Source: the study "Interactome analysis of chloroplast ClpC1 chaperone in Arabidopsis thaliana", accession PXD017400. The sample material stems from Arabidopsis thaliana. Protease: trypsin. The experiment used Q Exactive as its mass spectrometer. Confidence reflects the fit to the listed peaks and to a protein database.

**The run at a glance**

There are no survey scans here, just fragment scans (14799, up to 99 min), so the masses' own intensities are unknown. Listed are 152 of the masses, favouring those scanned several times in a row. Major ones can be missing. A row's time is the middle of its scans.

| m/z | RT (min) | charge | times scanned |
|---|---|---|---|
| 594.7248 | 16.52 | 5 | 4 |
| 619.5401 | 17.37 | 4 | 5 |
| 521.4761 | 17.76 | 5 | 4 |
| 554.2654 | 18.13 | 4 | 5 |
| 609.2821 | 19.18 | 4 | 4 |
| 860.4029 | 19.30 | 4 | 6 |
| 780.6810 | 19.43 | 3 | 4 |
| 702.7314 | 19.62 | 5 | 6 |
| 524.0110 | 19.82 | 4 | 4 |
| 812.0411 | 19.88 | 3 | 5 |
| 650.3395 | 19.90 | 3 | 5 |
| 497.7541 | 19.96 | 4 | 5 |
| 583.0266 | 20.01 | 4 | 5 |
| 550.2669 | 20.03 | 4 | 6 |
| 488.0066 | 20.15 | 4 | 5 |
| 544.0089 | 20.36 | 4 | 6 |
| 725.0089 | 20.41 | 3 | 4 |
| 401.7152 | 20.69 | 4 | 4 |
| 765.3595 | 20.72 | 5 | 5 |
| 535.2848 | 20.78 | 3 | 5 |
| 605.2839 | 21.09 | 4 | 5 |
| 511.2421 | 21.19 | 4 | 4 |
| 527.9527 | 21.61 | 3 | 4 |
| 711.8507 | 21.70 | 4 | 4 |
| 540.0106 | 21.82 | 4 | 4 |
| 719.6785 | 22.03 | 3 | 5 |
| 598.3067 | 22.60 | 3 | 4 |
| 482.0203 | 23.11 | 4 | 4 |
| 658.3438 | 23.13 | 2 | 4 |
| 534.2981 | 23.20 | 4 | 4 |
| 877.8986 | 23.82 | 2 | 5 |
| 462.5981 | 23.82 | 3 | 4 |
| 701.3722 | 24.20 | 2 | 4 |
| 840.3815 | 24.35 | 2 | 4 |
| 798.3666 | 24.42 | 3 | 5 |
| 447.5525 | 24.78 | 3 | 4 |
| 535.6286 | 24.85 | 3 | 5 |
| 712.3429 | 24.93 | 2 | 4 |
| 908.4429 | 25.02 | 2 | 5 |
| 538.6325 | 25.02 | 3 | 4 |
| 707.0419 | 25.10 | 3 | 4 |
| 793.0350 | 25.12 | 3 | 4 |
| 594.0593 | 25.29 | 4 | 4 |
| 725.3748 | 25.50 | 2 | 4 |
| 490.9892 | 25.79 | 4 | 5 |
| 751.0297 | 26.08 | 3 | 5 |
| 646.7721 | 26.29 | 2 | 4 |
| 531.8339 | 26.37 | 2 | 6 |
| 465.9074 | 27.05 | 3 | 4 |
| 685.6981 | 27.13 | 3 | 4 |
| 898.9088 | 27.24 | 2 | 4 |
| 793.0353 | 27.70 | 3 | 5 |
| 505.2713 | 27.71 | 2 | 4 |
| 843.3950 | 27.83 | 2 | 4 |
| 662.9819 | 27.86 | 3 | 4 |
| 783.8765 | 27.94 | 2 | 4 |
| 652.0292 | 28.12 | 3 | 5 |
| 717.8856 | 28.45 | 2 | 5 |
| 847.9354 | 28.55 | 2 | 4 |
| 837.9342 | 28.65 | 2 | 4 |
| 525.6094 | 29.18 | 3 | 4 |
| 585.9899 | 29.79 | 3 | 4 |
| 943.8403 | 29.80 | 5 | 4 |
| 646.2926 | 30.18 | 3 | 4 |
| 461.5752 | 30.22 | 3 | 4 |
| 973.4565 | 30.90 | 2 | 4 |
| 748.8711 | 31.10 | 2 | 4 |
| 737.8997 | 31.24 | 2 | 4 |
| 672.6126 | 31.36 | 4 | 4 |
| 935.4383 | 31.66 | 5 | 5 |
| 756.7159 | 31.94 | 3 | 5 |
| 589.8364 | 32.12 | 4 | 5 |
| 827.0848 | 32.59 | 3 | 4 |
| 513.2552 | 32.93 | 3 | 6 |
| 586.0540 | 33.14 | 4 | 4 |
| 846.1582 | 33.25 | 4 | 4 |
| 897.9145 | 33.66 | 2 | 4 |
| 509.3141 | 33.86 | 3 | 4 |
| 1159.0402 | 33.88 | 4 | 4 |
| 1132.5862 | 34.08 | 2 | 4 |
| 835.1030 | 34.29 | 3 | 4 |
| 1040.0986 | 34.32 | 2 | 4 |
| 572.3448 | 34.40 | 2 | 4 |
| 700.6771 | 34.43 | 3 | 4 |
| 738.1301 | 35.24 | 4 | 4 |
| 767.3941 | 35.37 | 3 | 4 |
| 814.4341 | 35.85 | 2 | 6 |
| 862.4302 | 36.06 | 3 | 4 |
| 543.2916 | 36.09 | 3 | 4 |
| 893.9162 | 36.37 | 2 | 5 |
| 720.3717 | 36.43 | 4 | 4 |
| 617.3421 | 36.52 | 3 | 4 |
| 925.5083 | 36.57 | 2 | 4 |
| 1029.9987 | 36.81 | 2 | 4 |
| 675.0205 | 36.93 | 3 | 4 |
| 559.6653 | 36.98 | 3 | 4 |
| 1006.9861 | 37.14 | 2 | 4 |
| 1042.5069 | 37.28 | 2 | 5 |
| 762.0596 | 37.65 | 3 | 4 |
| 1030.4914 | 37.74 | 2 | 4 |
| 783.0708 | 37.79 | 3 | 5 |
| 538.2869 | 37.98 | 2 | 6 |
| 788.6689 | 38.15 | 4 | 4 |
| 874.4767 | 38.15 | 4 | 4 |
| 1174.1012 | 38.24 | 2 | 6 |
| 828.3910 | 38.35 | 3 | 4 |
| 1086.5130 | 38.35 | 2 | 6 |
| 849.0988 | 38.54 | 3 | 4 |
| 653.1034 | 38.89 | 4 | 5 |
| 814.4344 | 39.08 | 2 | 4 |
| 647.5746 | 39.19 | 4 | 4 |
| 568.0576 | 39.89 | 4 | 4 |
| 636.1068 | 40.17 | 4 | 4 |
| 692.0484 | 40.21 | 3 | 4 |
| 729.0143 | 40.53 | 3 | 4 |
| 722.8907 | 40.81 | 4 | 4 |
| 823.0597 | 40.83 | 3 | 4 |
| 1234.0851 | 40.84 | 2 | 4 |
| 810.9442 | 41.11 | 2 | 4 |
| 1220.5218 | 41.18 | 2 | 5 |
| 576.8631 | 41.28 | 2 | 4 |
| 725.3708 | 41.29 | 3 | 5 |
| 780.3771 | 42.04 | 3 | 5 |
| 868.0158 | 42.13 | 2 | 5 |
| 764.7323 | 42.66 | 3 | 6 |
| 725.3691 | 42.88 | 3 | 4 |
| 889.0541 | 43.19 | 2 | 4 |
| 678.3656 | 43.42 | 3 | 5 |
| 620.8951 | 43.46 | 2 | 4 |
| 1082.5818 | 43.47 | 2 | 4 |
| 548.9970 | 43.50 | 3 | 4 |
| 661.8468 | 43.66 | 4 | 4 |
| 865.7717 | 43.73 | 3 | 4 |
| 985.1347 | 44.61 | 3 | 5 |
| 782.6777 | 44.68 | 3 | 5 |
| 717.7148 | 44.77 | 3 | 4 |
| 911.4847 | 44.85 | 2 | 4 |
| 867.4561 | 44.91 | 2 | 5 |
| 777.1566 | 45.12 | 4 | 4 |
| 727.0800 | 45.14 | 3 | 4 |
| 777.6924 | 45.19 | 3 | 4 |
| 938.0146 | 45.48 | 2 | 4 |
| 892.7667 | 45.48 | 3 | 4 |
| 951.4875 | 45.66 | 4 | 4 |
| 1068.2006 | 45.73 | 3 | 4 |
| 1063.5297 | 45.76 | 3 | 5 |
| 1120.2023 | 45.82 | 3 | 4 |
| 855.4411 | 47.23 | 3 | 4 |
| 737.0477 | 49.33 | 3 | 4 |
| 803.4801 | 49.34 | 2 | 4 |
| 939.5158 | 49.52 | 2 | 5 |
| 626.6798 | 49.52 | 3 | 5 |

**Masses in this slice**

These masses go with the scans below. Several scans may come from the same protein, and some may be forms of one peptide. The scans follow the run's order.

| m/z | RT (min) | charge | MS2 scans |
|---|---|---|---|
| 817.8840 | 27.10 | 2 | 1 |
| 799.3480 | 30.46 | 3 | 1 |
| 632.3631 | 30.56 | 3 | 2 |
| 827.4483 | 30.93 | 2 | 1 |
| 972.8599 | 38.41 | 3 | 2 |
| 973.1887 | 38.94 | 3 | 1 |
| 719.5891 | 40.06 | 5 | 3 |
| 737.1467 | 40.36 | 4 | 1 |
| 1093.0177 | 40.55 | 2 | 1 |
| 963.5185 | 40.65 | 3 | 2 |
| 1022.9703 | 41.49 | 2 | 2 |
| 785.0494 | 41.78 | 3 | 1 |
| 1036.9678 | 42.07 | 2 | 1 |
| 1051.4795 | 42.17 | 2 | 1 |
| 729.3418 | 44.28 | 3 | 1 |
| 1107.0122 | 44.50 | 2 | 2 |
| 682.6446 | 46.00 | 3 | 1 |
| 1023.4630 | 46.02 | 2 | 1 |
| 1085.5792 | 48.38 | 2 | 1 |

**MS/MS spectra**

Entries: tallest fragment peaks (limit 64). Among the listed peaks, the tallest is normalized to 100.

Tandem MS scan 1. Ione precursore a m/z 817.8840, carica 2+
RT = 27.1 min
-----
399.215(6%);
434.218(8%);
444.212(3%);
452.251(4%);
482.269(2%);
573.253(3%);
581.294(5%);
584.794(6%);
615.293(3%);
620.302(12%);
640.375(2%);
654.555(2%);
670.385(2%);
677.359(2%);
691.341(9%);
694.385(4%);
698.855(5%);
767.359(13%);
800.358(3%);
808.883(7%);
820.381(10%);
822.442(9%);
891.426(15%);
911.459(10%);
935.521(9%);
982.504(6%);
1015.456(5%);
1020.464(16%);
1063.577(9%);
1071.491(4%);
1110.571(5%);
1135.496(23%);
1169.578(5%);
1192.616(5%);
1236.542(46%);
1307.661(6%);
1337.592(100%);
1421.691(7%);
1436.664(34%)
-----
Shortlist:
- TPVTTDEAEAWESAK | almost certain, 99%
Protein: Protein TAB2 homolog, chloroplastic (ATAB2, Q9SFB3)
Peak annotations:
- 434.218: y4
- 482.269: b5-H2O
- 615.293: b6
- 620.302: y5
- 691.341: y6
- 767.359: y14^2
- 808.883: prec-H2O^2
- 820.381: y7
- 891.426: y8
- 1015.456: b10
- 1020.464: y9
- 1135.496: y10
- 1236.542: y11
- 1337.592: y12
- 1436.664: y13
Another precursor seems to contribute: LTNDEQLQLEYAAK, 2+, precursor 818.42. Ions: b4 444.212, y4 452.251, b5 573.253, y5 581.294, y8 935.521, y9 1063.577, y10 1192.616, y12 1421.691

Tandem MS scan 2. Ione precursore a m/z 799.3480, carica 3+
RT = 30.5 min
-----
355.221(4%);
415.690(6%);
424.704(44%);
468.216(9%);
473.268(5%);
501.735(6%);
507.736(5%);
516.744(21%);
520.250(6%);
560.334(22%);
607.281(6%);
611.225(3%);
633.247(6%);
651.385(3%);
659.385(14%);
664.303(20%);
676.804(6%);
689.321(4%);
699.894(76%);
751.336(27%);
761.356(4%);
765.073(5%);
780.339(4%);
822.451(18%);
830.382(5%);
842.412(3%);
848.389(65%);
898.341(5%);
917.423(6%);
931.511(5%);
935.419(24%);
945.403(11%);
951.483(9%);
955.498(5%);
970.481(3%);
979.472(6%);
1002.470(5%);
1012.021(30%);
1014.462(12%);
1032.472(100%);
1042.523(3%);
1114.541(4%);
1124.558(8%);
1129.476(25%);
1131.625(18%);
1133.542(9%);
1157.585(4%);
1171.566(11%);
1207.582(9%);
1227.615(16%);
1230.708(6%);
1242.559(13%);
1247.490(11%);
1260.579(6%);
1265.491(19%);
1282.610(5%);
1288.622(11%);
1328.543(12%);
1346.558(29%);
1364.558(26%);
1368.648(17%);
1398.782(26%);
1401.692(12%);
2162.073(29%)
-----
Shortlist:
- DKDDISAEYFGVPSPSGSGSSGGR, carrying an aluminium ion in place of three protons (+23.958 Da) at an undetermined site | about even, 40%
Protein: At2g20550 (At2g20550, Q9SIL4), if the peptide is right
Peak annotations:
- 415.690: y10-H2O^2
- 424.704: y10^2
- 468.216: y11^2
- 507.736: y12-H2O^2
- 516.744: y12^2
- 520.250: y6
- 607.281: y7
- 611.225: b5
- 633.247: b11^2
- 664.303: y8
- 751.336: y9
- 830.382: y10-H2O
- 848.389: y10
- 898.341: b8
- 935.419: y11
- 1014.462: y12-H2O
- 1032.472: y12
- 1247.490: b11-H2O
- 1265.491: b11
- 1346.558: b12-H2O
- 1364.558: b12

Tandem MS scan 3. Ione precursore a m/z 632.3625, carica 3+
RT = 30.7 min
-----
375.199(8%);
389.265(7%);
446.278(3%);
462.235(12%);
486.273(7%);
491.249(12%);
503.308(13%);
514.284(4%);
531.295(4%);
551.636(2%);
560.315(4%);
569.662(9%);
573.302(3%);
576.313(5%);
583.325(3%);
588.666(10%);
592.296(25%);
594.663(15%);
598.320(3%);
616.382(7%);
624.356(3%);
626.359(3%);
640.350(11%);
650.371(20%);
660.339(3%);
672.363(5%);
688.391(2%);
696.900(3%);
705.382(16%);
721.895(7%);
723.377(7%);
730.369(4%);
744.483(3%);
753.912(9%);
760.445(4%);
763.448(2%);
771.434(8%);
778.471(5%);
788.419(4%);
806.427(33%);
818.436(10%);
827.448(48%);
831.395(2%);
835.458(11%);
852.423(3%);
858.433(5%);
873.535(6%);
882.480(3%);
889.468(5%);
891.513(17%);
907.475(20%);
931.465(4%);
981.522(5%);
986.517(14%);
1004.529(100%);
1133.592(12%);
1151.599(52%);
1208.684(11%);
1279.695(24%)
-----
Shortlist:
- IKFNIKFPTTLTSEQK | almost certain, 99%
Protein: At2g20550 (At2g20550, Q9SIL4)
Peak annotations:
- 446.278: b7^2
- 486.273: b4-NH3
- 491.249: y4
- 592.296: y5
- 594.663: y15^3
- 616.382: b5
- 626.359: prec-H2O^3
- 640.350: y11^2
- 696.900: y12^2
- 705.382: y6
- 744.483: b6
- 753.912: y13^2
- 788.419: y7-H2O
- 806.427: y7
- 818.436: y14-H2O^2
- 827.448: y14^2
- 873.535: b7-H2O
- 889.468: y8-H2O
- 907.475: y8
- 986.517: y9-H2O
- 1004.529: y9
- 1133.592: y10-H2O
- 1151.599: y10
- 1279.695: y11

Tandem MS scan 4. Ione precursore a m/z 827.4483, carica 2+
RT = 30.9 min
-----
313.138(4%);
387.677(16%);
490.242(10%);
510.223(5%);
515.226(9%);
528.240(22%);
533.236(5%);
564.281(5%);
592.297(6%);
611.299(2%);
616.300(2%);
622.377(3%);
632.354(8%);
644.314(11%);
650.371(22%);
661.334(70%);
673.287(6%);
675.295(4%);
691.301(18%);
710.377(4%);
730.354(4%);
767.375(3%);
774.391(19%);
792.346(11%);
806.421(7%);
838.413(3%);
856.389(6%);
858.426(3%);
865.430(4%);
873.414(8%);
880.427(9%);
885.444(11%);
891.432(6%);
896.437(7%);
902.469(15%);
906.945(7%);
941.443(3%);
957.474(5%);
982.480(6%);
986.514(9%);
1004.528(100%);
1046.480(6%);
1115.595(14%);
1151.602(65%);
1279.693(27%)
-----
Compared with scan 3, this peptide measures about 241.18 Da lighter. Recurring here: that scan's y5, y7, y9, y10 and y11.
Shortlist:
- FNIKFPTTLTSEQK | highly likely, 90%
Protein: At2g20550 (At2g20550, Q9SIL4)
Peak annotations:
- 592.297: y5
- 622.377: a5
- 632.354: b5-H2O
- 650.371: b5
- 806.421: y7
- 986.514: y9-H2O
- 1004.528: y9
- 1151.602: y10
- 1279.693: y11

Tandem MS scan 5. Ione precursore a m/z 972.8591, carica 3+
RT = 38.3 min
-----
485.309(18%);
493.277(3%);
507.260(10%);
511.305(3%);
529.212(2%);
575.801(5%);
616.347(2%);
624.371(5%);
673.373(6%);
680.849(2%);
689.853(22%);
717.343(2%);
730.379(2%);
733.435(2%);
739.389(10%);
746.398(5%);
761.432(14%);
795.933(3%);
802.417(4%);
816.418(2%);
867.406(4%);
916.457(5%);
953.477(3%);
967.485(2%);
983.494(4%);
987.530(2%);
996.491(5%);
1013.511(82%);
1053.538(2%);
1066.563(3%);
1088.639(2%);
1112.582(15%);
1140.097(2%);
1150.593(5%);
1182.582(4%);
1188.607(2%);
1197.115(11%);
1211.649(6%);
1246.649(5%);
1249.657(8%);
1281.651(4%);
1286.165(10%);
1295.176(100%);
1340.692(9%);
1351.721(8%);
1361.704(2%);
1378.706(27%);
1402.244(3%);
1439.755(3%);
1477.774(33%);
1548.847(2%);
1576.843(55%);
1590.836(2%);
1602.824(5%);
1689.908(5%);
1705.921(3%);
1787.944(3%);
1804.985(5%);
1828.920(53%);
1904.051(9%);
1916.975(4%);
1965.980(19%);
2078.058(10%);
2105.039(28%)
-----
Shortlist:
- LTIPVNTVIHPEYVEVVPNEGMPLQK | almost certain, 99%
Protein: At2g20550 (At2g20550, Q9SIL4)
Peak annotations:
- 485.309: y4
- 507.260: y9^2
- 529.212: internal PNEGM
- 616.347: y5
- 624.371: internal PVNTVI
- 673.373: y6
- 717.343: internal PEYVEV
- 802.417: y7
- 916.457: y8
- 983.494: y17^2
- 996.491: y9-NH3
- 1013.511: y9
- 1112.582: y10
- 1140.097: y20^2
- 1188.607: y21-NH3^2
- 1197.115: y21^2
- 1211.649: y11
- 1246.649: y22^2
- 1286.165: y23-H2O^2
- 1295.176: y23^2
- 1340.692: y12
- 1351.721: y24^2
- 1402.244: y25^2
- 1439.755: y13
- 1602.824: y14
- 1705.921: b15
- 1804.985: b16
- 1828.920: y16
- 1904.051: b17
- 1965.980: y17

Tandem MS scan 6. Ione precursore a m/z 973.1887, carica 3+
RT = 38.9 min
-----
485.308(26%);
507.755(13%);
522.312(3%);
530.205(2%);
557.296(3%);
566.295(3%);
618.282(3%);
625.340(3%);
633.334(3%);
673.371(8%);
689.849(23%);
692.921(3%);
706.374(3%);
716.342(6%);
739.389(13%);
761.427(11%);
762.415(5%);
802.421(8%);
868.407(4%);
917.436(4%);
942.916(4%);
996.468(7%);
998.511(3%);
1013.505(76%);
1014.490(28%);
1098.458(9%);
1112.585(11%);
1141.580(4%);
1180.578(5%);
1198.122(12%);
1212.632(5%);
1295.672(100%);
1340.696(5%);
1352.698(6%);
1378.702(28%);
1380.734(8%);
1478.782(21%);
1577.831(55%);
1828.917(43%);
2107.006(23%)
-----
Compared with scan 5, this peptide measures about 0.99 Da heavier. Recurring here: that scan's y4, y6, y7, y9, y10, y12 and y16. Shifted by that mass, divided by the ion's charge: that scan's y23^2 to 1295.672.
Shortlist:
- LTIPVN[Deamidated]TVIHPEYVEVVPNEGMPLQK | more likely than not, 80%
Protein: At2g20550 (At2g20550, Q9SIL4), if the peptide is right
Peak annotations:
- 485.308: y4
- 618.282: internal PEYVE
- 673.371: y6
- 802.421: y7
- 996.468: y9-NH3
- 1013.505: y9
- 1112.585: y10
- 1295.672: y23^2
- 1340.696: y12
- 1478.782: b13
- 1577.831: b14
- 1828.917: y16

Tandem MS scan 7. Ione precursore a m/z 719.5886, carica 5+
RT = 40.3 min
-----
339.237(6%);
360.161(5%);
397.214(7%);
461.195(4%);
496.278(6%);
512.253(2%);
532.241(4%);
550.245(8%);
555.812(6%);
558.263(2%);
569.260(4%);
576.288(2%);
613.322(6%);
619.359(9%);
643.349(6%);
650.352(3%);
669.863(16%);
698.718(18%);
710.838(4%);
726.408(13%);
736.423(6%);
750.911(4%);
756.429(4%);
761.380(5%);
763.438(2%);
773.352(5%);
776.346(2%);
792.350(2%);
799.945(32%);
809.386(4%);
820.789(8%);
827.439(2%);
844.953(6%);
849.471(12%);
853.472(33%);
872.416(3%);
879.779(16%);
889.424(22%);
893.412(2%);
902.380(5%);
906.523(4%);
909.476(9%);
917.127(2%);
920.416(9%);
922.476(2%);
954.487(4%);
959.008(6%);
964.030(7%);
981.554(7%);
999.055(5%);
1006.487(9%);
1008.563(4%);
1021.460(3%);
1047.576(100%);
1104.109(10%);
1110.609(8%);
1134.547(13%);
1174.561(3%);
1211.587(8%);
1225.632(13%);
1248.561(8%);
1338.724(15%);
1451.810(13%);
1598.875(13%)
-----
Shortlist:
- ITFSEKGNEQPGVIPADLVFIIDEKPHPVFTR | highly likely, 90%
Protein: At2g20550 (At2g20550, Q9SIL4)
Peak annotations:
- 496.278: internal PADLV
- 555.812: y9^2
- 613.322: y10^2
- 619.359: y5
- 643.349: internal PADLVF
- 669.863: y11^2
- 698.718: y18^3
- 726.408: y12^2
- 736.423: y19^3
- 756.429: y6
- 799.945: y13^2
- 820.789: y22^3
- 849.471: y14^2
- 853.472: y7
- 981.554: y8
- 999.055: y17^2
- 1006.487: b9
- 1047.576: y18^2
- 1104.109: y19^2
- 1110.609: y9
- 1134.547: b10
- 1225.632: y10
- 1338.724: y11
- 1451.810: y12
- 1598.875: y13

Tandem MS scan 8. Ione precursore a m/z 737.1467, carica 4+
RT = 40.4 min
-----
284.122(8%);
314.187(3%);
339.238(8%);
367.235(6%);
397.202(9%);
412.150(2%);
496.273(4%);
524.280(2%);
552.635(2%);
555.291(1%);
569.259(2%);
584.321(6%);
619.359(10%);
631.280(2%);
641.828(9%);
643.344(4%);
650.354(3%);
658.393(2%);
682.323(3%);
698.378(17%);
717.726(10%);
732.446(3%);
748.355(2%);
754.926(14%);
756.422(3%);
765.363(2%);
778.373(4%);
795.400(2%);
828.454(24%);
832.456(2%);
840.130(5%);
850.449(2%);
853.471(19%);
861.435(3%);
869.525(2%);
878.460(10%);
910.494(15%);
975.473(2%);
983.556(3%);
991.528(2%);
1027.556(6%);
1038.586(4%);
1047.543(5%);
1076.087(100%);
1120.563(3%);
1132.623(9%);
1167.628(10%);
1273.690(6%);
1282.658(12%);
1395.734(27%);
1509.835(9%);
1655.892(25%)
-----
Shortlist:
- GNEQPGVIPADLVFIIDEK[Carbamidomethyl]PHPVFTR | less likely, 35%
Protein: At2g20550 (At2g20550, Q9SIL4), if the peptide is right
Peak annotations:
- 367.235: internal PGVI
- 412.150: b4-NH3
- 552.635: y13^3
- 584.321: y9^2
- 619.359: y5
- 641.828: y10^2
- 643.344: internal PADLVF
- 682.323: b7
- 698.378: y11^2
- 717.726: y18^3
- 754.926: y12^2
- 756.422: y6
- 778.373: b8-NH3
- 795.400: b8
- 828.454: y13^2
- 853.471: y7
- 1027.556: y17^2
- 1038.586: y8
- 1076.087: y18^2
- 1132.623: y19^2
- 1167.628: y9
- 1282.658: y10
- 1395.734: y11
- 1655.892: y13

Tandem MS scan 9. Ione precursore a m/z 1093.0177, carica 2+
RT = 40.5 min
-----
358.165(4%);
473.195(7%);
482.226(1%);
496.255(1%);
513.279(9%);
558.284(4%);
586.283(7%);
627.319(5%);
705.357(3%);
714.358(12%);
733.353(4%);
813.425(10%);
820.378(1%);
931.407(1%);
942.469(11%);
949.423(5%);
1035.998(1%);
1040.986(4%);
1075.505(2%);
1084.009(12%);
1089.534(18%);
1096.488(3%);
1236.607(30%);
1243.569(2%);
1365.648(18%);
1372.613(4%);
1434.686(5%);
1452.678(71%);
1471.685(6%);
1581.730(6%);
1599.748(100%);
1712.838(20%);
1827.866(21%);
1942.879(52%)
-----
Shortlist:
- NKDDIFSEFFEVSNPSGPR | almost certain, 99%
Protein: At2g20550 (At2g20550, Q9SIL4)
Peak annotations:
- 358.165: b3
- 473.195: b4
- 496.255: y5-NH3
- 513.279: y5
- 586.283: b5
- 627.319: y6
- 705.357: a6
- 714.358: y7
- 733.353: b6
- 813.425: y8
- 820.378: b7
- 931.407: b8-H2O
- 942.469: y9
- 949.423: b8
- 1035.998: y18^2
- 1084.009: prec-H2O^2
- 1089.534: y10
- 1096.488: b9
- 1236.607: y11
- 1243.569: b10
- 1365.648: y12
- 1372.613: b11
- 1434.686: y13-H2O
- 1452.678: y13
- 1471.685: b12
- 1581.730: y14-H2O
- 1599.748: y14
- 1712.838: y15
- 1827.866: y16
- 1942.879: y17

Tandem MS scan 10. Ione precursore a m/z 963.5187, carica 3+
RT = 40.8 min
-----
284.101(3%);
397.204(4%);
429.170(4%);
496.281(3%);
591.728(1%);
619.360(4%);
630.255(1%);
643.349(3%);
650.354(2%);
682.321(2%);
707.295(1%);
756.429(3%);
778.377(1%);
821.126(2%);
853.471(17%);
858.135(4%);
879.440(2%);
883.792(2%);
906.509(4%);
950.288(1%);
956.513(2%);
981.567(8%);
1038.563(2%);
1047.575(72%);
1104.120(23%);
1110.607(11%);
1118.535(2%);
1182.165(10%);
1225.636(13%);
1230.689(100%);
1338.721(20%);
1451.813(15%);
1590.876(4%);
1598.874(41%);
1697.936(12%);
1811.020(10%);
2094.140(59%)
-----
Relative to scan 7, this peptide measures about 705.37 Da lighter. Recurring here: scan 7's y8, y9, y10, y11, y12, y13, y18^2 and y19^2. Shifted by that mass: that scan's b10 to 429.170 (b4 here).
Shortlist:
- GNEQPGVIPADLVFIIDEKPHPVFTR | almost certain, 99%
Protein: At2g20550 (At2g20550, Q9SIL4)
Peak annotations:
- 429.170: b4
- 496.281: internal PADLV
- 619.360: y5
- 643.349: internal PADLVF
- 682.321: b7
- 778.377: b8-NH3
- 853.471: y7
- 981.567: y8
- 1038.563: y18-H2O^2
- 1047.575: y18^2
- 1104.120: y19^2
- 1110.607: y9
- 1182.165: y21^2
- 1225.636: y10
- 1230.689: y22^2
- 1338.721: y11
- 1451.813: y12
- 1598.874: y13
- 1697.936: y14
- 1811.020: y15
- 2094.140: y18

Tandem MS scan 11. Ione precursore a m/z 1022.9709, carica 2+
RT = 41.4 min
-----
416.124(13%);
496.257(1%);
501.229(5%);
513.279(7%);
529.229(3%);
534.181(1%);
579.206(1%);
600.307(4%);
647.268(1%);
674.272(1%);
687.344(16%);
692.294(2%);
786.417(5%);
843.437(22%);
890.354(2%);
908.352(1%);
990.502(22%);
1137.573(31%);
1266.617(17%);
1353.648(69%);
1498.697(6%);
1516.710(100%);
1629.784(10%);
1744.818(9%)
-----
Shortlist:
- NADDIYSEFFGVSSPSGPR | almost certain, 99%
Protein: At2g20550 (At2g20550, Q9SIL4)
Peak annotations:
- 496.257: y5-NH3
- 501.229: a5
- 513.279: y5
- 529.229: b5
- 600.307: y6
- 674.272: b6-H2O
- 687.344: y7
- 692.294: b6
- 786.417: y8
- 843.437: y9
- 890.354: b8-H2O
- 908.352: b8
- 990.502: y10
- 1137.573: y11
- 1266.617: y12
- 1353.648: y13
- 1498.697: y14-H2O
- 1516.710: y14
- 1629.784: y15
- 1744.818: y16

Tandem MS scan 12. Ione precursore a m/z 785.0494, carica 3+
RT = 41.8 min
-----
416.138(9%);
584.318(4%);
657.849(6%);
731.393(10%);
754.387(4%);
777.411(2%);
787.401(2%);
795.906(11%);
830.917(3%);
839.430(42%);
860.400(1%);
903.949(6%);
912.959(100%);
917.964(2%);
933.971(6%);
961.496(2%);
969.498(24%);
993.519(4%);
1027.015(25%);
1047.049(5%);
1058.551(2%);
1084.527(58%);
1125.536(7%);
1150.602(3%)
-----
Shortlist:
- NADDIFSEFFGVSR[Methyl]PSGPSGPR | less likely, 35%
Protein: At2g20550 (At2g20550, Q9SIL4), if the peptide is right
Peak annotations:
- 416.138: b4
- 584.318: y12^2
- 657.849: y13^2
- 731.393: y14^2
- 754.387: y8
- 787.401: y15-NH3^2
- 795.906: y15^2
- 830.917: y16-NH3^2
- 839.430: y16^2
- 903.949: y17-H2O^2
- 912.959: y17^2
- 969.498: y18^2
- 993.519: y10-H2O
- 1027.015: y19^2
- 1084.527: y20^2
- 1150.602: y12-NH3

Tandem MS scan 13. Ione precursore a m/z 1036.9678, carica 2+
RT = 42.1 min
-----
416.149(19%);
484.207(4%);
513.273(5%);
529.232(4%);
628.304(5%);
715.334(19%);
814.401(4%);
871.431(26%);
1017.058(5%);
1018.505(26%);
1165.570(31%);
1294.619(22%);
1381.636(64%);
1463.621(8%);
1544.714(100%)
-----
Relative to scan 11, the neutral mass is about 27.99 Da heavier. Shared peaks include scan 11's b5 and y5. Moved by the same mass: that scan's y6 to 628.304, y7 to 715.334, y8 to 814.401, y9 to 871.431, y10 to 1018.505.
Shortlist:
- NADDIYSEFFGVSS[Formyl]PSGPR | more likely than not, 65%
- NADDIYSEFFGVSSPS[Formyl]GPR | less likely, 15%
- NADDIYSEFFGVS[Formyl]SPSGPR | less likely, 10%
Protein: At2g20550 (At2g20550, Q9SIL4)
Peak annotations under the best match:
- 416.149: b4
- 513.273: y5
- 529.232: b5
- 628.304: y6
- 715.334: y7
- 814.401: y8
- 871.431: y9
- 1018.505: y10
- 1165.570: y11
- 1294.619: y12
- 1381.636: y13
- 1544.714: y14

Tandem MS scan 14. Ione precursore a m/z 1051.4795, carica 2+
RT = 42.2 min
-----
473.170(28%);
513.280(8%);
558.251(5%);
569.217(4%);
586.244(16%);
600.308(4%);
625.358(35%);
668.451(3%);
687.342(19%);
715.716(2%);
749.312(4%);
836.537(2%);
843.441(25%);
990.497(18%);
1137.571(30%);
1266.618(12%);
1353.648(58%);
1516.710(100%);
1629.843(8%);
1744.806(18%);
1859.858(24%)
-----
Against scan 11, this peptide measures about 57.02 Da heavier. Recurring here: that scan's y7, y9, y10, y11, y12, y13, y14 and y16. Shifted by that mass: that scan's b5 to 586.244, b6 to 749.312.
Shortlist:
- [Carbamidomethyl]-NADDIYSEFFGVSSPSGPR | about even, 50%
- NAD[Carbamidomethyl]DIYSEFFGVSSPSGPR | less likely, 10%
- NADD[Carbamidomethyl]IYSEFFGVSSPSGPR | less likely, 5%
Protein: At2g20550 (At2g20550, Q9SIL4), if the peptide is right
Peak annotations under the best match:
- 473.170: b4
- 513.280: y5
- 558.251: a5
- 569.217: b5-NH3
- 586.244: b5
- 600.308: y6
- 687.342: y7
- 749.312: b6
- 843.441: y9
- 990.497: y10
- 1137.571: y11
- 1266.618: y12
- 1353.648: y13
- 1516.710: y14
- 1744.806: y16
- 1859.858: y17

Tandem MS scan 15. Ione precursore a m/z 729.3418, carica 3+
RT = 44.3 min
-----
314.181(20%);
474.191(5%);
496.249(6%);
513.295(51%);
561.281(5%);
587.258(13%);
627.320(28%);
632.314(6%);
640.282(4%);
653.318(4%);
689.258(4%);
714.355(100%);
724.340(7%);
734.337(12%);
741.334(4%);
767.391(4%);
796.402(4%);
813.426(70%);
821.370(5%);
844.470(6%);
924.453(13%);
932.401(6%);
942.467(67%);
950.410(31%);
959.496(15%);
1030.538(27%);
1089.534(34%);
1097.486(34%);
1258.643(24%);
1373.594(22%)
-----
Against scan 9, this peptide measures about 0.98 Da heavier. The peaks in common include that scan's y6, y7, y8, y9 and y10. Moved by the same mass: scan 9's b6 to 734.337, b7 to 821.370, b8 to 950.410, b9 to 1097.486, b11 to 1373.594.
Shortlist:
- N[Deamidated]KDDIFSEFFEVSNPSGPR | highly likely, 95%
Protein: At2g20550 (At2g20550, Q9SIL4)
Peak annotations:
- 474.191: b4
- 496.249: y5-NH3
- 627.320: y6
- 714.355: y7
- 734.337: b6
- 796.402: y8-NH3
- 813.426: y8
- 821.370: b7
- 924.453: y9-H2O
- 932.401: b8-H2O
- 942.467: y9
- 950.410: b8
- 1089.534: y10
- 1097.486: b9
- 1373.594: b11

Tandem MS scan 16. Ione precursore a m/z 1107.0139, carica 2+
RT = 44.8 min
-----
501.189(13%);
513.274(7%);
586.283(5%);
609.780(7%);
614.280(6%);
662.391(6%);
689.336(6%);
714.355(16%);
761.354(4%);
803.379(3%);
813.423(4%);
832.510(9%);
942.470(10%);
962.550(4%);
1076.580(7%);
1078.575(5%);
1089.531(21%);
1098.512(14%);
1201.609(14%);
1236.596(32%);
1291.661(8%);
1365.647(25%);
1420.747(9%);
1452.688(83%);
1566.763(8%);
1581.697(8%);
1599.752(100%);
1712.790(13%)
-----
Against scan 9, the neutral mass is about 27.99 Da heavier. Shared peaks include that scan's y7, y8, y9, y10, y11, y12, y13 and y14. Shifted by that mass: that scan's b4 to 501.189, b5 to 614.280, b6 to 761.354.
Shortlist:
- [Formyl]-NKDDIFSEFFEVSNPSGPR | more likely than not, 70%
- NK[Formyl]DDIFSEFFEVSNPSGPR | less likely, 20%
Protein: At2g20550 (At2g20550, Q9SIL4)
Peak annotations under the best match:
- 501.189: b4
- 513.274: y5
- 586.283: a5
- 614.280: b5
- 714.355: y7
- 761.354: b6
- 813.423: y8
- 942.470: y9
- 1089.531: y10
- 1098.512: prec-NH3^2
- 1236.596: y11
- 1365.647: y12
- 1452.688: y13
- 1599.752: y14

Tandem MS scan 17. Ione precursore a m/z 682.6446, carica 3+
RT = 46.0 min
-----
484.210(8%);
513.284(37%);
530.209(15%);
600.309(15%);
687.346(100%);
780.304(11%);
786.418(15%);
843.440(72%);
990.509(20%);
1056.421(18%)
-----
Compared with scan 11, the neutral mass is about 0.98 Da heavier. The peaks in common include scan 11's y5, y6, y7, y8, y9 and y10. Moved by the same mass: scan 11's b5 to 530.209.
Shortlist:
- N[Deamidated]ADDIYSEFFGVSSPSGPR | highly likely, 85%
Protein: At2g20550 (At2g20550, Q9SIL4)
Peak annotations:
- 513.284: y5
- 530.209: b5
- 600.309: y6
- 687.346: y7
- 780.304: b7
- 786.418: y8
- 843.440: y9
- 990.509: y10
- 1056.421: b9

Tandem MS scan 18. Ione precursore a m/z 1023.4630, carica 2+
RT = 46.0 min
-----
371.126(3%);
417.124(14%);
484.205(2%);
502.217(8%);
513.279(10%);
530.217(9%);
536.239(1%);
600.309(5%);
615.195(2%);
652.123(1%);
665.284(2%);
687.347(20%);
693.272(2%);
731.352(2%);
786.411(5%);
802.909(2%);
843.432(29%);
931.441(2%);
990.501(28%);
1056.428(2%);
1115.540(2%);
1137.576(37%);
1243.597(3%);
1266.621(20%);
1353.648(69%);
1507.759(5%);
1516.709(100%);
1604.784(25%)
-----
Same neutral mass as scan 17, in a different charge state and at about the same time. Recurring here: that scan's b5, b9, y5, y6, y7, y8, y9 and y10.
Shortlist:
- N[Deamidated]ADDIYSEFFGVSSPSGPR | highly likely, 95%
Protein: At2g20550 (At2g20550, Q9SIL4)
Peak annotations:
- 417.124: b4
- 502.217: a5
- 513.279: y5
- 530.217: b5
- 600.309: y6
- 665.284: a6
- 687.347: y7
- 693.272: b6
- 786.411: y8
- 843.432: y9
- 990.501: y10
- 1056.428: b9
- 1137.576: y11
- 1266.621: y12
- 1353.648: y13
- 1516.709: y14

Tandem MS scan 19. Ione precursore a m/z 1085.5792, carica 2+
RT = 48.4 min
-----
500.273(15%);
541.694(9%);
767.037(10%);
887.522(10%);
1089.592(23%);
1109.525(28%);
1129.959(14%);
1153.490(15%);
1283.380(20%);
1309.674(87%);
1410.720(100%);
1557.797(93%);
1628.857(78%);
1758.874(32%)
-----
Shortlist:
- ISVLEAFTGYTVNLTTLDGR | highly likely, 90%
Protein: At2g20550 (At2g20550, Q9SIL4)
Peak annotations:
- 1089.592: y10
- 1309.674: y12
- 1410.720: y13
- 1557.797: y14

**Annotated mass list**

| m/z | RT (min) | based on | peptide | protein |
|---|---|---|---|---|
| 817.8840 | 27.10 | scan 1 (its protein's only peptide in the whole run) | TPVTTDEAEAWESAK | ATAB2 (rests on one peptide) |
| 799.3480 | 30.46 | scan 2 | DKDDISAEYFGVPSPSGSGSSGGR + an aluminium ion in place of three protons (+23.958 Da) (site open) (only a guess) | At2g20550 (Q9SIL4), if the peptide is right |
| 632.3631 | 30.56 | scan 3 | IKFNIKFPTTLTSEQK | At2g20550 (Q9SIL4) |
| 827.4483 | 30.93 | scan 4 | FNIKFPTTLTSEQK | At2g20550 (Q9SIL4) |
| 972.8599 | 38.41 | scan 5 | LTIPVNTVIHPEYVEVVPNEGMPLQK | At2g20550 (Q9SIL4) |
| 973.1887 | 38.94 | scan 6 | LTIPVN[Deamidated]TVIHPEYVEVVPNEGMPLQK (uncertain) | At2g20550 (Q9SIL4), if the peptide is right |
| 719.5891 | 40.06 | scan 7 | ITFSEKGNEQPGVIPADLVFIIDEKPHPVFTR | At2g20550 (Q9SIL4) |
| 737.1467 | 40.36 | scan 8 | GNEQPGVIPADLVFIIDEK[Carbamidomethyl]PHPVFTR (only a guess) | At2g20550 (Q9SIL4), if the peptide is right |
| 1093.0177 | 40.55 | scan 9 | NKDDIFSEFFEVSNPSGPR | At2g20550 (Q9SIL4) |
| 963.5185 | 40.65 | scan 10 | GNEQPGVIPADLVFIIDEKPHPVFTR | At2g20550 (Q9SIL4) |
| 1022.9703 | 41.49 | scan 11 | NADDIYSEFFGVSSPSGPR | At2g20550 (Q9SIL4) |
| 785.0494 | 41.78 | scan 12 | NADDIFSEFFGVSR[Methyl]PSGPSGPR (only a guess) | At2g20550 (Q9SIL4), if the peptide is right |
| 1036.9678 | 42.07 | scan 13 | NADDIYSEFFGVSS[Formyl]PSGPR (site uncertain) | At2g20550 (Q9SIL4) |
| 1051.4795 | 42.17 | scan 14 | [Carbamidomethyl]-NADDIYSEFFGVSSPSGPR (uncertain) | At2g20550 (Q9SIL4), if the peptide is right |
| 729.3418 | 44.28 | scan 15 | N[Deamidated]KDDIFSEFFEVSNPSGPR | At2g20550 (Q9SIL4) |
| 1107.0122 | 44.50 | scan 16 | [Formyl]-NKDDIFSEFFEVSNPSGPR (site uncertain) | At2g20550 (Q9SIL4) |
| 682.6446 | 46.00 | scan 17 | N[Deamidated]ADDIYSEFFGVSSPSGPR | At2g20550 (Q9SIL4) |
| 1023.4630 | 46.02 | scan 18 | N[Deamidated]ADDIYSEFFGVSSPSGPR | At2g20550 (Q9SIL4) |
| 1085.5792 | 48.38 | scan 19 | ISVLEAFTGYTVNLTTLDGR | At2g20550 (Q9SIL4) |

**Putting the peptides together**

- Scans 3, 4, 5, 7, 9, 10, 11, 13, 15, 16, 17, 18 and 19: 8 peptides of At2g20550 (At2g20550, Q9SIL4). These scans cover residues 28-65, 163-194, 205-224, 226-251 and 261-276 of its 284 residues. Scans 2, 6, 8, 12 and 14 may belong here too.